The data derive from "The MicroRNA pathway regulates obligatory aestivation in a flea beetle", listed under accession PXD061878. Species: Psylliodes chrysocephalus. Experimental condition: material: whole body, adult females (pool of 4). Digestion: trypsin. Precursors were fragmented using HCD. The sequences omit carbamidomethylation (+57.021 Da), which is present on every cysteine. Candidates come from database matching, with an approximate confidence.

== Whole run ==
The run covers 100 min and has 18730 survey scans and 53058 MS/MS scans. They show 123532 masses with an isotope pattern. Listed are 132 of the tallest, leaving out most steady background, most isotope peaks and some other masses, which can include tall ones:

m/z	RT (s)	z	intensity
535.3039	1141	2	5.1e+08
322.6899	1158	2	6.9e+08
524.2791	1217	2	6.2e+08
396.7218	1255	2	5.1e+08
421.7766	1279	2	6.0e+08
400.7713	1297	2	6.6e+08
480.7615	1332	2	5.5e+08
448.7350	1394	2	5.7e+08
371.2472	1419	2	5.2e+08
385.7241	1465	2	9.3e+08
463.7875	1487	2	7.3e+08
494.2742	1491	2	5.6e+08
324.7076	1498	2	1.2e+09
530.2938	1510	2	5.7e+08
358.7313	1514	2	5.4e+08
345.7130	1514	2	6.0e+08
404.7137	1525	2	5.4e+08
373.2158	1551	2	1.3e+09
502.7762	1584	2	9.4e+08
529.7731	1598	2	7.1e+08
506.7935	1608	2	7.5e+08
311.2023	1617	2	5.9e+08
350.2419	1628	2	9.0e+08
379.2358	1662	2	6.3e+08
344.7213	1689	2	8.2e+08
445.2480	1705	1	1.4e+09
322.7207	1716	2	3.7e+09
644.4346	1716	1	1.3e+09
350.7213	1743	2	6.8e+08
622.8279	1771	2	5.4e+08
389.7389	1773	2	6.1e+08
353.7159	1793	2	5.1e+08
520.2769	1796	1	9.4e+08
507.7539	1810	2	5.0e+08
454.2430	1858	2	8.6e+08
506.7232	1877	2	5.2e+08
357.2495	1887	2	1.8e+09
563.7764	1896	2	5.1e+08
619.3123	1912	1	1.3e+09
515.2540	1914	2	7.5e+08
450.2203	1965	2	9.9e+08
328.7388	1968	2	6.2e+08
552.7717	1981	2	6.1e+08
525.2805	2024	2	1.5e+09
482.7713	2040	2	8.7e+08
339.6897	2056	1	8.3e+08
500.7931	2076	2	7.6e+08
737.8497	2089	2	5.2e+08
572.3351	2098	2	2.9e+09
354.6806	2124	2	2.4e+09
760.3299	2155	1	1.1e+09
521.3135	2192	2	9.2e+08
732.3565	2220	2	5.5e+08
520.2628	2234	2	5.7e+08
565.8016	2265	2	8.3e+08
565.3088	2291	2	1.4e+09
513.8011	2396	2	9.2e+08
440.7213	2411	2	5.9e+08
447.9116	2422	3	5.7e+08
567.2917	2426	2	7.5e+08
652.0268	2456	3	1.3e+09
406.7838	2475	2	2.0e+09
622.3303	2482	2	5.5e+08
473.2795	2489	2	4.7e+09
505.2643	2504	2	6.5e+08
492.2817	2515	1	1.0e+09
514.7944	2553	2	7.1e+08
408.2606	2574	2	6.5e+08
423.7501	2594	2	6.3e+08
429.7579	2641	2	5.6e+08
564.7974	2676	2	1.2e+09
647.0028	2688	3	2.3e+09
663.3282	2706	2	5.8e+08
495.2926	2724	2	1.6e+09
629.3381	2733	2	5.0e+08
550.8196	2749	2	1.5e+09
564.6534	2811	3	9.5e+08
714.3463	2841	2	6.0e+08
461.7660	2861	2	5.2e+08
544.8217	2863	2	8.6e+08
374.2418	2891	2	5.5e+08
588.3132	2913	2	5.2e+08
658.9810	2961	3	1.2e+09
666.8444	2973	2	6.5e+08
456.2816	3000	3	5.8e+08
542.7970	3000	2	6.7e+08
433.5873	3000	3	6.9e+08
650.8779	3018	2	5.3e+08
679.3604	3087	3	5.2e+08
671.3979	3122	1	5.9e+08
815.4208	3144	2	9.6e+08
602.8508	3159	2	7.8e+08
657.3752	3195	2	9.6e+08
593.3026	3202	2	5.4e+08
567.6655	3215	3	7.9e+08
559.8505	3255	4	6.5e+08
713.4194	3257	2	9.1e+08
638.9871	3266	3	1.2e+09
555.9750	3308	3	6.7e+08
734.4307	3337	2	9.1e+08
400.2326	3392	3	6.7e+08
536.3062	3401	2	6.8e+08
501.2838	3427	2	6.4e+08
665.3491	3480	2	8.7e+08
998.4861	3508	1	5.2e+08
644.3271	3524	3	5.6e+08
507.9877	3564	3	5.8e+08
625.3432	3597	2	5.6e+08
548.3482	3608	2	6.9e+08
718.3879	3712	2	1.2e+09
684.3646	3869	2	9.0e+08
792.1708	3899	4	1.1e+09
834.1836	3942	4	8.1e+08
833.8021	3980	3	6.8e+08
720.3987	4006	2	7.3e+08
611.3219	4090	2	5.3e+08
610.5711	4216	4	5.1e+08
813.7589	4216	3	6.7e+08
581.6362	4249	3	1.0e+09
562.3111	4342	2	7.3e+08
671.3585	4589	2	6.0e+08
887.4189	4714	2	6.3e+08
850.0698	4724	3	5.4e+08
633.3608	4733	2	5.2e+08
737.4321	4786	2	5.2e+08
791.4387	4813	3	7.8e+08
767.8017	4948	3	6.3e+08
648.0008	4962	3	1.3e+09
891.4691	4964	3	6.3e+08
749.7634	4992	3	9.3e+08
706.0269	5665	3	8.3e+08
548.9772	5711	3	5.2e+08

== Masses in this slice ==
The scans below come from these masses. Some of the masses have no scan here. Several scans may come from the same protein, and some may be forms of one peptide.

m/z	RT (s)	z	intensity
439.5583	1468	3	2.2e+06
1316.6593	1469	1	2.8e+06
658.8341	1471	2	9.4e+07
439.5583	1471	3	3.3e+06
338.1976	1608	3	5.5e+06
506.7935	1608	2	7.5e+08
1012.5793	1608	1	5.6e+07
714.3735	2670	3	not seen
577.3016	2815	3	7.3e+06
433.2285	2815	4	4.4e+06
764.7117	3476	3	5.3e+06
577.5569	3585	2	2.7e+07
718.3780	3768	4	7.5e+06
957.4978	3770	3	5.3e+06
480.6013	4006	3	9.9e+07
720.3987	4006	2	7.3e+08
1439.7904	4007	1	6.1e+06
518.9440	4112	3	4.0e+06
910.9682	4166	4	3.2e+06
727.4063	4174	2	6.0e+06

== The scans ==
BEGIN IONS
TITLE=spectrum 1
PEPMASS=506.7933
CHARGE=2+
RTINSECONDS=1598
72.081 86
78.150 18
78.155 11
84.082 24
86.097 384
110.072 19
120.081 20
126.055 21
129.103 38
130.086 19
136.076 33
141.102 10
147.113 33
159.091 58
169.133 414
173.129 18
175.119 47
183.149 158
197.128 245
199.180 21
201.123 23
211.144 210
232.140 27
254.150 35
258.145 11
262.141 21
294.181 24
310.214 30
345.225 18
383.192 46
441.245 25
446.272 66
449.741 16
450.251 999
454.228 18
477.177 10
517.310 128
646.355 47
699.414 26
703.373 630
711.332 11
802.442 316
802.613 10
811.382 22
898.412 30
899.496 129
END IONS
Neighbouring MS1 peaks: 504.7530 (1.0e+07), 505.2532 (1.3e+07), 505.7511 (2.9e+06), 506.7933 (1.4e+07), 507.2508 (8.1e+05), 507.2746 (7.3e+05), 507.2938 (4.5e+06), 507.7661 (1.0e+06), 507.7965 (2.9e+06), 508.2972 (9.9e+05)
ID: IPVGEATLGR - very strong, 99%
Source protein: ATP synthase subunit beta (PSYICH_LOCUS10510, A0A9P0GE64)
Identified fragments:
m/z 175.119: y(1)
m/z 232.140: y(2)
m/z 345.225: y(3)
m/z 446.272: y(4)
m/z 517.310: y(5)
m/z 646.355: y(6)
m/z 703.373: y(7)
m/z 802.442: y(8)
m/z 899.496: y(9)
m/z 450.251: y(9)(2+)
m/z 211.144: b(2)
m/z 310.214: b(3)
m/z 441.245: y(9)-H2O(2+)
m/z 183.149: a(2)
m/z 169.133: internal PV-CO
m/z 197.128: internal PV
m/z 254.150: internal PVG
m/z 383.192: internal PVGE
m/z 454.228: internal PVGEA
m/z 72.081: imm V
m/z 86.097: imm L/I

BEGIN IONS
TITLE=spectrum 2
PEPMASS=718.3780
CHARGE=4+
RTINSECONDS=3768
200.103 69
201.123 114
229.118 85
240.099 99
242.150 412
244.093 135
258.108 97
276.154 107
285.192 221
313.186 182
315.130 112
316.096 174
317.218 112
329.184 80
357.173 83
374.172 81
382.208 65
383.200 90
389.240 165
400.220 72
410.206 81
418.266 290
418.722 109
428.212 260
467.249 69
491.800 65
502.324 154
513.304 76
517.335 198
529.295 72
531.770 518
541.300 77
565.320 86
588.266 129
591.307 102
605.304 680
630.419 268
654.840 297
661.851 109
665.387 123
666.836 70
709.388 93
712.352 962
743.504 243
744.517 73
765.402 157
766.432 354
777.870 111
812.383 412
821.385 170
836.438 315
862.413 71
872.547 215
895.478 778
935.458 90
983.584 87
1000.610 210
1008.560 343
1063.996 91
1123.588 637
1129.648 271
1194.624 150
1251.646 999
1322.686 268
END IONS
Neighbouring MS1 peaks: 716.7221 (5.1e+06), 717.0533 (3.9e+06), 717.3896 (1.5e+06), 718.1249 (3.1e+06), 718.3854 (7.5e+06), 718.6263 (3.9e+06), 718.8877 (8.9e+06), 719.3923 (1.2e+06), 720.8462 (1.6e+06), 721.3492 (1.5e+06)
ID: RASIHAEAPEFVDMSVEQEILVTGIK via the M+1 peak - very strong, 99%
Source protein: ATP synthase subunit beta (PSYICH_LOCUS10510, A0A9P0GE64)
Identified fragments:
m/z 317.218: y(3)
m/z 418.266: y(4)
m/z 517.335: y(5)
m/z 630.419: y(6)
m/z 743.504: y(7)
m/z 872.547: y(8)
m/z 1000.610: y(9)
m/z 1129.648: y(10)
m/z 565.320: b(5)
m/z 765.402: b(7)
m/z 383.200: b(7)(2+)
m/z 836.438: b(8)
m/z 418.722: b(8)(2+)
m/z 467.249: b(9)(2+)
m/z 531.770: b(10)(2+)
m/z 605.304: b(11)(2+)
m/z 654.840: b(12)(2+)
m/z 712.352: b(13)(2+)
m/z 777.870: b(14)(2+)
m/z 821.385: b(15)(2+)
m/z 1063.996: b(19)(2+)
m/z 201.123: y(4)-NH3(2+)
m/z 983.584: y(9)-NH3
m/z 491.800: y(9)-H2O(2+)
m/z 895.478: y(16)-H2O(2+)
m/z 410.206: b(8)-NH3(2+)
m/z 812.383: b(15)-H2O(2+)
m/z 862.413: b(16)-NH3(2+)
m/z 229.118: internal VE
m/z 240.099: internal EQ-H2O
m/z 258.108: internal EQ
m/z 374.172: internal PEF
m/z 588.266: internal PEFVD

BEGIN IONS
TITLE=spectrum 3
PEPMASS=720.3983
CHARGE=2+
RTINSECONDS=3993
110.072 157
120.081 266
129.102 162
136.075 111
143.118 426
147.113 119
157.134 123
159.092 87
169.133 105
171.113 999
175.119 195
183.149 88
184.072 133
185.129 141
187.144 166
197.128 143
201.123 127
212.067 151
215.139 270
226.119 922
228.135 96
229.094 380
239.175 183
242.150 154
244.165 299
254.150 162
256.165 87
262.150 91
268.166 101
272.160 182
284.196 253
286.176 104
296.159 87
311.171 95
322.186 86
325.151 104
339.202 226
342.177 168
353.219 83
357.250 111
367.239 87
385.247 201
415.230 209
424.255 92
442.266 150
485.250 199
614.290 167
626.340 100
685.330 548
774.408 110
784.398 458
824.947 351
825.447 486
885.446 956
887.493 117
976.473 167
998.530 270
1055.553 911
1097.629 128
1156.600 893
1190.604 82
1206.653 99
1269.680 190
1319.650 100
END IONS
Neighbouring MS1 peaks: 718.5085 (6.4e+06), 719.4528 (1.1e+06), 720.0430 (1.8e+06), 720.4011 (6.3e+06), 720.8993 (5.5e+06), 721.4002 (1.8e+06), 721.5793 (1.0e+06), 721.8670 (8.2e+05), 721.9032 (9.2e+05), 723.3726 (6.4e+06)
ID: VALTGLTVAEYFR - very strong, 99%
Source protein: ATP synthase subunit beta (PSYICH_LOCUS10510, A0A9P0GE64)
Identified fragments:
m/z 175.119: y(1)
m/z 322.186: y(2)
m/z 485.250: y(3)
m/z 614.290: y(4)
m/z 685.330: y(5)
m/z 784.398: y(6)
m/z 885.446: y(7)
m/z 998.530: y(8)
m/z 1055.553: y(9)
m/z 1156.600: y(10)
m/z 1269.680: y(11)
m/z 171.113: b(2)
m/z 284.196: b(3)
m/z 385.247: b(4)
m/z 442.266: b(5)
m/z 626.340: y(11)-H2O(2+)
m/z 424.255: b(5)-H2O
m/z 143.118: a(2)
m/z 357.250: a(4)
m/z 157.134: internal AL-CO
m/z 185.129: internal AL
m/z 187.144: internal LT-CO
m/z 197.128: internal LT-H2O
m/z 201.123: internal TV
m/z 215.139: internal LT
m/z 254.150: internal LTG-H2O
m/z 268.166: internal ALT-H2O
m/z 272.160: internal LTG
m/z 286.176: internal ALT
m/z 120.081: imm F
m/z 136.075: imm Y
Further peaks fit a co-eluting peptide: NNLQLAAIETLAESEHLYK, 3+, precursor 719.71. Ions: y(1) 147.113, b(2) 229.094, b(3) 342.177, y(8) 976.473, y(10) 1190.604, y(11) 1319.650

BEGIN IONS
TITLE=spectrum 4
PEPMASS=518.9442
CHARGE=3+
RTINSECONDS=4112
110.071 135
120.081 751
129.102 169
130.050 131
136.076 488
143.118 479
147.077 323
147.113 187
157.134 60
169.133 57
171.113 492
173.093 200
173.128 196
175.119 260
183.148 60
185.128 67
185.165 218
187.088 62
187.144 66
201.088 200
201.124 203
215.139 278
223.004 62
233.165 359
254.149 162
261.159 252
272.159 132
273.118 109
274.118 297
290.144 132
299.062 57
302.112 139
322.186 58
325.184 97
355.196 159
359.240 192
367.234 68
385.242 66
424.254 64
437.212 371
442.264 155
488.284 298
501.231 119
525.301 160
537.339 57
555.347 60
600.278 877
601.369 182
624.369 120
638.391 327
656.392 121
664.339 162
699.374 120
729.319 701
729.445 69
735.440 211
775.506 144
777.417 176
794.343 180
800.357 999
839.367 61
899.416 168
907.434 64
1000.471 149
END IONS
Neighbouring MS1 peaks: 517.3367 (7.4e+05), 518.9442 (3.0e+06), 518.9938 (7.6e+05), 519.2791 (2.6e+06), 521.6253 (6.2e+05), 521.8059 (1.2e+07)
Relative to scan 3, the neutral mass is about 115.03 Da heavier. Recurring here: scan 3's b(2), b(4) and b(5). Moved by the same mass: scan 3's y(1) to 290.144 (y(2) here), y(2) to 437.212 (y(3) here), y(3) to 600.278 (y(4) here), y(4) to 729.319 (y(5) here), y(5) to 800.357 (y(6) here).
ID: VALTGLTVAEYFRD - very strong, 98%
Source protein: ATP synthase subunit beta (PSYICH_LOCUS10510, A0A9P0GE64)
Identified fragments:
m/z 290.144: y(2)
m/z 437.212: y(3)
m/z 600.278: y(4)
m/z 729.319: y(5)
m/z 800.357: y(6)
m/z 899.416: y(7)
m/z 1000.471: y(8)
m/z 171.113: b(2)
m/z 385.242: b(4)
m/z 442.264: b(5)
m/z 555.347: b(6)
m/z 656.392: b(7)
m/z 273.118: y(2)-NH3
m/z 367.234: b(4)-H2O
m/z 424.254: b(5)-H2O
m/z 537.339: b(6)-H2O
m/z 638.391: b(7)-H2O
m/z 143.118: a(2)
m/z 157.134: internal AL-CO
m/z 173.093: internal AE-CO
m/z 173.128: internal TV-CO
m/z 185.128: internal AL
m/z 187.144: internal LT-CO
m/z 201.088: internal AE
m/z 201.124: internal TV
m/z 215.139: internal LT
m/z 254.149: internal LTG-H2O
m/z 272.159: internal LTG
m/z 120.081: imm F
m/z 136.076: imm Y

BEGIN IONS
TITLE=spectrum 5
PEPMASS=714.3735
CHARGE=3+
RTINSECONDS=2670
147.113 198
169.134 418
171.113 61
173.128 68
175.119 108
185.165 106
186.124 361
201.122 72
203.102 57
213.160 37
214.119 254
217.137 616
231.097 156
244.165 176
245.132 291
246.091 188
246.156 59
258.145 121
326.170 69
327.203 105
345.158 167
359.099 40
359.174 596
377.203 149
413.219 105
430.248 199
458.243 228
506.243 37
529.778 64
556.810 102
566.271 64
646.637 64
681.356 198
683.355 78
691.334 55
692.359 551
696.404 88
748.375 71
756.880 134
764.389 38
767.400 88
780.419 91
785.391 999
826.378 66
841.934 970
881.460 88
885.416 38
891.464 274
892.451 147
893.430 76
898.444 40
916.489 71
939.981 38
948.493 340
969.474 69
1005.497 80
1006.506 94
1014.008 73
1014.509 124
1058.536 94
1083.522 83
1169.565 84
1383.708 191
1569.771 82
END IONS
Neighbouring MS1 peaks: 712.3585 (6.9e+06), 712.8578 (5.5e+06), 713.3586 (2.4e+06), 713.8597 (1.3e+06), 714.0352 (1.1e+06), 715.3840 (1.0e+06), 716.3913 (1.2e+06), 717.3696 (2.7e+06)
ID: IMNVIGEPIDERGPIETEK via the M+1 peak - very strong, 99%
Source protein: ATP synthase subunit beta (PSYICH_LOCUS10510, A0A9P0GE64)
Identified fragments:
m/z 147.113: y(1)
m/z 377.203: y(3)
m/z 506.243: y(4)
m/z 529.778: y(9)(2+)
m/z 1383.708: y(12)
m/z 692.359: y(12)(2+)
m/z 756.880: y(13)(2+)
m/z 1569.771: y(14)
m/z 785.391: y(14)(2+)
m/z 841.934: y(15)(2+)
m/z 891.464: y(16)(2+)
m/z 948.493: y(17)(2+)
m/z 1014.008: y(18)(2+)
m/z 245.132: b(2)
m/z 359.174: b(3)
m/z 458.243: b(4)
m/z 258.145: y(2)-H2O
m/z 683.355: y(12)-H2O(2+)
m/z 939.981: y(17)-NH3(2+)
m/z 1005.497: y(18)-NH3(2+)
m/z 217.137: a(2)
m/z 430.248: a(4)
m/z 171.113: internal IG
m/z 185.165: internal VI-CO
m/z 186.124: internal NV-CO
m/z 203.102: internal ET-CO
m/z 213.160: internal VI
m/z 214.119: internal NV
m/z 231.097: internal ET
m/z 246.091: internal MN
m/z 326.170: internal PID
m/z 327.203: internal NVI
m/z 345.158: internal MNV
m/z 1014.509: y(18)(2+) isotope

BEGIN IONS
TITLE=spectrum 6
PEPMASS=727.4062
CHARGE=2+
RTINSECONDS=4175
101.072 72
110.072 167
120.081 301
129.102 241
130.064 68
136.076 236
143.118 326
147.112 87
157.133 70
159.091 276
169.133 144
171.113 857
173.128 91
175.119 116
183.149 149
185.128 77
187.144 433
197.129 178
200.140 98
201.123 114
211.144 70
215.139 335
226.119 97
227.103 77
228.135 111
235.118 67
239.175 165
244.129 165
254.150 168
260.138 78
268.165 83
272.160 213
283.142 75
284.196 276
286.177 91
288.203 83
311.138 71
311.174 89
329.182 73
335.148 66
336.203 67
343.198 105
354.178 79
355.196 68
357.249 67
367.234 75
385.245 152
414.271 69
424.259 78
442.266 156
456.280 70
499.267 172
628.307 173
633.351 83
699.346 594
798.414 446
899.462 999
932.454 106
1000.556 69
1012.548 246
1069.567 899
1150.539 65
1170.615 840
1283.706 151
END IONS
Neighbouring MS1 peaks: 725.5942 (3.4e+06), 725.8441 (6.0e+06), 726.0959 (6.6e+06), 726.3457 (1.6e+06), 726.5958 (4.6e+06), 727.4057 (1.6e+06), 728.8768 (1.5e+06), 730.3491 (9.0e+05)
Against scan 3, the neutral mass is about 14.02 Da heavier. Shared peaks include scan 3's b(2), b(3), b(4) and b(5). Moved by the same mass: that scan's y(2) to 336.203, y(3) to 499.267, y(4) to 628.307, y(5) to 699.346, y(6) to 798.414.
ID: VALTGLTVAEYFR[+14.0157] - weak, 50%; else VALTGLTVAE[+14.0157]YFR - very weak, 10%; else something unlisted - weak, 40%
The site of the modification is ambiguous.
Source protein: ATP synthase subunit beta (PSYICH_LOCUS10510, A0A9P0GE64), if the peptide is right
Identified fragments, assuming the first:
m/z 336.203: y(2)
m/z 499.267: y(3)
m/z 628.307: y(4)
m/z 699.346: y(5)
m/z 798.414: y(6)
m/z 899.462: y(7)
m/z 1012.548: y(8)
m/z 1069.567: y(9)
m/z 1170.615: y(10)
m/z 1283.706: y(11)
m/z 171.113: b(2)
m/z 284.196: b(3)
m/z 385.245: b(4)
m/z 442.266: b(5)
m/z 633.351: y(11)-H2O(2+)
m/z 367.234: b(4)-H2O
m/z 424.259: b(5)-H2O
m/z 143.118: a(2)
m/z 357.249: a(4)
m/z 414.271: a(5)
m/z 157.133: internal AL-CO
m/z 173.128: internal TV-CO
m/z 185.128: internal AL
m/z 187.144: internal LT-CO
m/z 197.129: internal LT-H2O
m/z 201.123: internal TV
m/z 215.139: internal LT
m/z 254.150: internal LTG-H2O
m/z 268.165: internal ALT-H2O
m/z 272.160: internal LTG
m/z 283.142: internal YF-CO
m/z 286.177: internal ALT
m/z 311.138: internal YF
m/z 343.198: internal ALTG
m/z 120.081: imm F
m/z 136.076: imm Y

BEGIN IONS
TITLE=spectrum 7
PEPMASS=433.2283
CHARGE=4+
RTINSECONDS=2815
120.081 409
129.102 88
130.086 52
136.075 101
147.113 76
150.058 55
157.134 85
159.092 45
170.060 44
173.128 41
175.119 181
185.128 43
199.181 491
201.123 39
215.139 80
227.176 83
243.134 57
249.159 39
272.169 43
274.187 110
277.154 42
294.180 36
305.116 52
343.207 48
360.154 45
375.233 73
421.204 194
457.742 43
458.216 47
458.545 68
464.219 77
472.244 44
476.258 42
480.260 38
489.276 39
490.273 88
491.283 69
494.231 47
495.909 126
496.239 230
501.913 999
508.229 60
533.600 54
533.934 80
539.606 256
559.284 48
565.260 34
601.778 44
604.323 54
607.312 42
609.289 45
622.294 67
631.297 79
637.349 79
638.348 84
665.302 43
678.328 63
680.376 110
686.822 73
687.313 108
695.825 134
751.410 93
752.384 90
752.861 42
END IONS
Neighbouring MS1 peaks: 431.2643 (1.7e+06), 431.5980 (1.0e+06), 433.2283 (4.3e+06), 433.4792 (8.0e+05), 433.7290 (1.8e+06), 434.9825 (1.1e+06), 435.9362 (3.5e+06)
ID: LILEVAQHLGENTVR + a calcium ion in place of two protons (+37.947 Da) (site open) - strong, 90%
Source protein: ATP synthase subunit beta (PSYICH_LOCUS10510, A0A9P0GE64)
Identified fragments:
m/z 175.119: y(1)
m/z 274.187: y(2)
m/z 375.233: y(3)
m/z 489.276: y(4)
m/z 631.297: y(11)(2+)
m/z 421.204: y(11)(3+)
m/z 695.825: y(12)(2+)
m/z 464.219: y(12)(3+)
m/z 501.913: y(13)(3+)
m/z 539.606: y(14)(3+)
m/z 227.176: b(2)
m/z 678.328: b(12)(2+)
m/z 472.244: y(4)-NH3
m/z 622.294: y(11)-H2O(2+)
m/z 686.822: y(12)-H2O(2+)
m/z 687.313: y(12)-NH3(2+)
m/z 199.181: a(2)
m/z 173.128: internal TV-CO
m/z 201.123: internal TV
m/z 215.139: internal LE-CO
m/z 243.134: internal LE

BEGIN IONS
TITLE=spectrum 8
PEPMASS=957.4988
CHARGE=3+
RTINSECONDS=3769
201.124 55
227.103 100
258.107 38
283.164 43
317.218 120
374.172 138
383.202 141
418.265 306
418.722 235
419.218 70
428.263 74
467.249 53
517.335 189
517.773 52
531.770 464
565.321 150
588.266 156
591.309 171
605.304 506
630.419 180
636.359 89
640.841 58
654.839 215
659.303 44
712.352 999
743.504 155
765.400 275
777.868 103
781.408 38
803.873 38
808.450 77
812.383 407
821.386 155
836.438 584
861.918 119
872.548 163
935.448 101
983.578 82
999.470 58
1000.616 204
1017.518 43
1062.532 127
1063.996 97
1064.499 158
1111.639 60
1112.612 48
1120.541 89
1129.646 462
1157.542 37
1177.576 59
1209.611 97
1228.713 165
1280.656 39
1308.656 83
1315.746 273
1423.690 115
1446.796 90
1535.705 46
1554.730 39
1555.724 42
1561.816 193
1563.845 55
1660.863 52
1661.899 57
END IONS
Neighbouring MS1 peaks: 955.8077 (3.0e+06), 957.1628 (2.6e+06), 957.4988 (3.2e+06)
ID: RASIHAEAPEFVDMSVEQEILVTGIK via the M+1 peak - very strong, 99%
Source protein: ATP synthase subunit beta (PSYICH_LOCUS10510, A0A9P0GE64)
Identified fragments:
m/z 317.218: y(3)
m/z 418.265: y(4)
m/z 517.335: y(5)
m/z 630.419: y(6)
m/z 743.504: y(7)
m/z 872.548: y(8)
m/z 1000.616: y(9)
m/z 1129.646: y(10)
m/z 1228.713: y(11)
m/z 1315.746: y(12)
m/z 1446.796: y(13)
m/z 1561.816: y(14)
m/z 781.408: y(14)(2+)
m/z 1660.863: y(15)
m/z 1017.518: y(18)(2+)
m/z 428.263: b(4)
m/z 565.321: b(5)
m/z 283.164: b(5)(2+)
m/z 636.359: b(6)
m/z 765.400: b(7)
m/z 383.202: b(7)(2+)
m/z 836.438: b(8)
m/z 418.722: b(8)(2+)
m/z 467.249: b(9)(2+)
m/z 1062.532: b(10)
m/z 531.770: b(10)(2+)
m/z 1209.611: b(11)
m/z 605.304: b(11)(2+)
m/z 1308.656: b(12)
m/z 654.839: b(12)(2+)
m/z 1423.690: b(13)
m/z 712.352: b(13)(2+)
m/z 1554.730: b(14)
m/z 777.868: b(14)(2+)
m/z 821.386: b(15)(2+)
m/z 935.448: b(17)(2+)
m/z 999.470: b(18)(2+)
m/z 1063.996: b(19)(2+)
m/z 1120.541: b(20)(2+)
m/z 201.124: y(4)-NH3(2+)
m/z 983.578: y(9)-NH3
m/z 1111.639: y(10)-H2O
m/z 1112.612: y(10)-NH3
m/z 812.383: b(15)-H2O(2+)
m/z 861.918: b(16)-H2O(2+)
m/z 227.103: internal PE
m/z 258.107: internal EQ
m/z 374.172: internal PEF
m/z 588.266: internal PEFVD
m/z 1064.499: b(19)(2+) isotope
m/z 1555.724: b(14) isotope

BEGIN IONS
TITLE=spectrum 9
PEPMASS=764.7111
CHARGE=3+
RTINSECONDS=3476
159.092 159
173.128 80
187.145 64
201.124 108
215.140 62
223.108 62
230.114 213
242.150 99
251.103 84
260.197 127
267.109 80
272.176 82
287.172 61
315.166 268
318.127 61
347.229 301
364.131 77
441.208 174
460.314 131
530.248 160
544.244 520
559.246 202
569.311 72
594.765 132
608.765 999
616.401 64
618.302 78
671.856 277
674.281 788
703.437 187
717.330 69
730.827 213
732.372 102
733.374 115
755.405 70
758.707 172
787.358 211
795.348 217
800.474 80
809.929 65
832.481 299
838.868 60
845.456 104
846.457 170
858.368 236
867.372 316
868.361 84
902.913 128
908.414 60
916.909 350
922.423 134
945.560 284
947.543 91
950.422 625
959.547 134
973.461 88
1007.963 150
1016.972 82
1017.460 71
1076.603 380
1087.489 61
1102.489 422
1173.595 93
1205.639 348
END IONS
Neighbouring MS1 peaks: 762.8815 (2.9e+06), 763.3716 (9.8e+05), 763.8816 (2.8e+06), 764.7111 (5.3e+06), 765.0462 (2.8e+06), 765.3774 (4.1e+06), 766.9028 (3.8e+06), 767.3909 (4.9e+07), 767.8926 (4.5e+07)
ID: TREGN[+0.9840]DLYHEMIESGVISLK - strong, 90%
Source protein: ATP synthase subunit beta (PSYICH_LOCUS10510, A0A9P0GE64)
Identified fragments:
m/z 260.197: y(2)
m/z 347.229: y(3)
m/z 460.314: y(4)
m/z 616.401: y(6)
m/z 703.437: y(7)
m/z 832.481: y(8)
m/z 945.560: y(9)
m/z 1076.603: y(10)
m/z 1205.639: y(11)
m/z 671.856: y(12)(2+)
m/z 809.929: y(14)(2+)
m/z 559.246: b(5)
m/z 674.281: b(6)
m/z 787.358: b(7)
m/z 950.422: b(8)
m/z 1087.489: b(9)
m/z 544.244: b(9)(2+)
m/z 608.765: b(10)(2+)
m/z 730.827: b(12)(2+)
m/z 795.348: b(13)(2+)
m/z 838.868: b(14)(2+)
m/z 867.372: b(15)(2+)
m/z 916.909: b(16)(2+)
m/z 973.461: b(17)(2+)
m/z 1016.972: b(18)(2+)
m/z 858.368: b(15)-H2O(2+)
m/z 1007.963: b(18)-H2O(2+)
m/z 922.423: a(8)
m/z 758.707: parent-H2O(3+)
m/z 173.128: internal IS-CO
m/z 201.124: internal IS
m/z 267.109: internal HE

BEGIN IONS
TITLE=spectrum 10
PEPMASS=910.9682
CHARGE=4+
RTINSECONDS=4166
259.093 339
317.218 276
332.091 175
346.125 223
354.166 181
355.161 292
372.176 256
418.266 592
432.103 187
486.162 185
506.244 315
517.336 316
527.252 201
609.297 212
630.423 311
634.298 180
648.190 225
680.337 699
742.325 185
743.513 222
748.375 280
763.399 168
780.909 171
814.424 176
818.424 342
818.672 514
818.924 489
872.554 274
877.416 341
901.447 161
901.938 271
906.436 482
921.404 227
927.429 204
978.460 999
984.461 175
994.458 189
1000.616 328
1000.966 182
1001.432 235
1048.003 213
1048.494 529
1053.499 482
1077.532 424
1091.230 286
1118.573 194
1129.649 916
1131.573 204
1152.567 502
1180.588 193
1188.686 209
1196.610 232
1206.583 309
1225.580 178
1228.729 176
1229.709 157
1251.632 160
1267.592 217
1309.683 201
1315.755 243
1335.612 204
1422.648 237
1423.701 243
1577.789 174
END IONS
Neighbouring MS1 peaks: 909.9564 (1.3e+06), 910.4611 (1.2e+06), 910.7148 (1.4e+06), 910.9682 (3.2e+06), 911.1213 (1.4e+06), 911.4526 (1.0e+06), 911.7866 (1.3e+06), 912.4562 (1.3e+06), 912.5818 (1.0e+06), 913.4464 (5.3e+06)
ID: GPIETEKRASIHAEAPEFVDM[+15.9949]SVEQEILVTGIK via the M+1 peak - strong, 85%; else something unlisted - very weak, 15%
Source protein: ATP synthase subunit beta (PSYICH_LOCUS10510, A0A9P0GE64)
Identified fragments:
m/z 317.218: y(3)
m/z 418.266: y(4)
m/z 517.336: y(5)
m/z 630.423: y(6)
m/z 743.513: y(7)
m/z 872.554: y(8)
m/z 1000.616: y(9)
m/z 1129.649: y(10)
m/z 1228.729: y(11)
m/z 1315.755: y(12)
m/z 1577.789: y(14)
m/z 1206.583: b(22)(2+)
m/z 780.909: y(14)-NH3(2+)
m/z 1152.567: y(21)-NH3(2+)
m/z 609.297: b(6)-H2O

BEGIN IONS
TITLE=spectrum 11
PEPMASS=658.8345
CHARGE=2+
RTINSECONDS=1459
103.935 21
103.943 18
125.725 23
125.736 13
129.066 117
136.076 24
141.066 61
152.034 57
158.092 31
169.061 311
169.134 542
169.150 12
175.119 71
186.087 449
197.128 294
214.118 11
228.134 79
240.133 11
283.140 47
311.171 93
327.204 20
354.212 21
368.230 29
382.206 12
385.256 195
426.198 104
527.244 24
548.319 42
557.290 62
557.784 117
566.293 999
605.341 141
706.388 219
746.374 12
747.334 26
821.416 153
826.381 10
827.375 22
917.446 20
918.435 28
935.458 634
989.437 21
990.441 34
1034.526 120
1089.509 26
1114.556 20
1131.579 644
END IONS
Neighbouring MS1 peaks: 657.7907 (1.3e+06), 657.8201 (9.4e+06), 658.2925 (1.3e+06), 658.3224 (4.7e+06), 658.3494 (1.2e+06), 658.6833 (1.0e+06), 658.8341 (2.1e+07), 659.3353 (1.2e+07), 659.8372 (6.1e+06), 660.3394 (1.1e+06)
ID: GQPVNDTGYPIR - very strong, 99%
Source protein: ATP synthase subunit beta (PSYICH_LOCUS10510, A0A9P0GE64)
Identified fragments:
m/z 175.119: y(1)
m/z 385.256: y(3)
m/z 548.319: y(4)
m/z 605.341: y(5)
m/z 706.388: y(6)
m/z 821.416: y(7)
m/z 935.458: y(8)
m/z 1034.526: y(9)
m/z 1131.579: y(10)
m/z 566.293: y(10)(2+)
m/z 186.087: b(2)
m/z 283.140: b(3)
m/z 382.206: b(4)
m/z 368.230: y(3)-NH3
m/z 917.446: y(8)-H2O
m/z 918.435: y(8)-NH3
m/z 1114.556: y(10)-NH3
m/z 557.290: y(10)-H2O(2+)
m/z 557.784: y(10)-NH3(2+)
m/z 169.061: b(2)-NH3
m/z 158.092: a(2)
m/z 354.212: a(4)
m/z 169.134: internal PV-CO
m/z 197.128: internal PV
m/z 214.118: internal VN
m/z 311.171: internal PVN
m/z 426.198: internal PVND
m/z 527.244: internal PVNDT
m/z 136.076: imm Y

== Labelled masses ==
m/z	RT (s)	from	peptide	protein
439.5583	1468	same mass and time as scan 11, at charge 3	GQPVNDTGYPIR	ATP synthase subunit beta (A0A9P0GE64)
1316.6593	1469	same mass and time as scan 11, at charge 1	GQPVNDTGYPIR	ATP synthase subunit beta (A0A9P0GE64)
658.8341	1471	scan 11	GQPVNDTGYPIR	ATP synthase subunit beta (A0A9P0GE64)
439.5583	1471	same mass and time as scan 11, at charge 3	GQPVNDTGYPIR	ATP synthase subunit beta (A0A9P0GE64)
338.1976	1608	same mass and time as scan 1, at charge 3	IPVGEATLGR	ATP synthase subunit beta (A0A9P0GE64)
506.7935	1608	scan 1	IPVGEATLGR	ATP synthase subunit beta (A0A9P0GE64)
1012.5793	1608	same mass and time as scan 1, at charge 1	IPVGEATLGR	ATP synthase subunit beta (A0A9P0GE64)
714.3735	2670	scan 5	IMNVIGEPIDERGPIETEK via the M+1 peak	ATP synthase subunit beta (A0A9P0GE64)
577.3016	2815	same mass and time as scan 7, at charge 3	LILEVAQHLGENTVR with a calcium ion in place of two protons (+37.947 Da) (unlocalised)	ATP synthase subunit beta (A0A9P0GE64)
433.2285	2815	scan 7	LILEVAQHLGENTVR and a calcium ion in place of two protons (+37.947 Da), position not fixed by the fragments	ATP synthase subunit beta (A0A9P0GE64)
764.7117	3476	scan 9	TREGN[+0.9840]DLYHEMIESGVISLK	ATP synthase subunit beta (A0A9P0GE64)
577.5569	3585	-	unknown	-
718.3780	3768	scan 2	RASIHAEAPEFVDMSVEQEILVTGIK via the M+1 peak	ATP synthase subunit beta (A0A9P0GE64)
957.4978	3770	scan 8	RASIHAEAPEFVDMSVEQEILVTGIK via the M+1 peak	ATP synthase subunit beta (A0A9P0GE64)
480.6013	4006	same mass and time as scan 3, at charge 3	VALTGLTVAEYFR	ATP synthase subunit beta (A0A9P0GE64)
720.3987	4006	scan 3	VALTGLTVAEYFR	ATP synthase subunit beta (A0A9P0GE64)
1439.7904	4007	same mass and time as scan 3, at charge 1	VALTGLTVAEYFR	ATP synthase subunit beta (A0A9P0GE64)
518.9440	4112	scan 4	VALTGLTVAEYFRD	ATP synthase subunit beta (A0A9P0GE64)
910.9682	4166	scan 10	GPIETEKRASIHAEAPEFVDM[+15.9949]SVEQEILVTGIK via the M+1 peak	ATP synthase subunit beta (A0A9P0GE64)
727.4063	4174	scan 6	VALTGLTVAEYFR[+14.0157] (uncertain)	ATP synthase subunit beta (A0A9P0GE64), if the peptide is right

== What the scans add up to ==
- Scans 1, 2, 3, 4, 5, 7, 8, 9, 10 and 11: 9 peptides of ATP synthase subunit beta (PSYICH_LOCUS10510, A0A9P0GE64). These scans cover residues 85-99, 112-178, 230-249 and 272-285 of its 517 residues. Scan 6 may belong here too.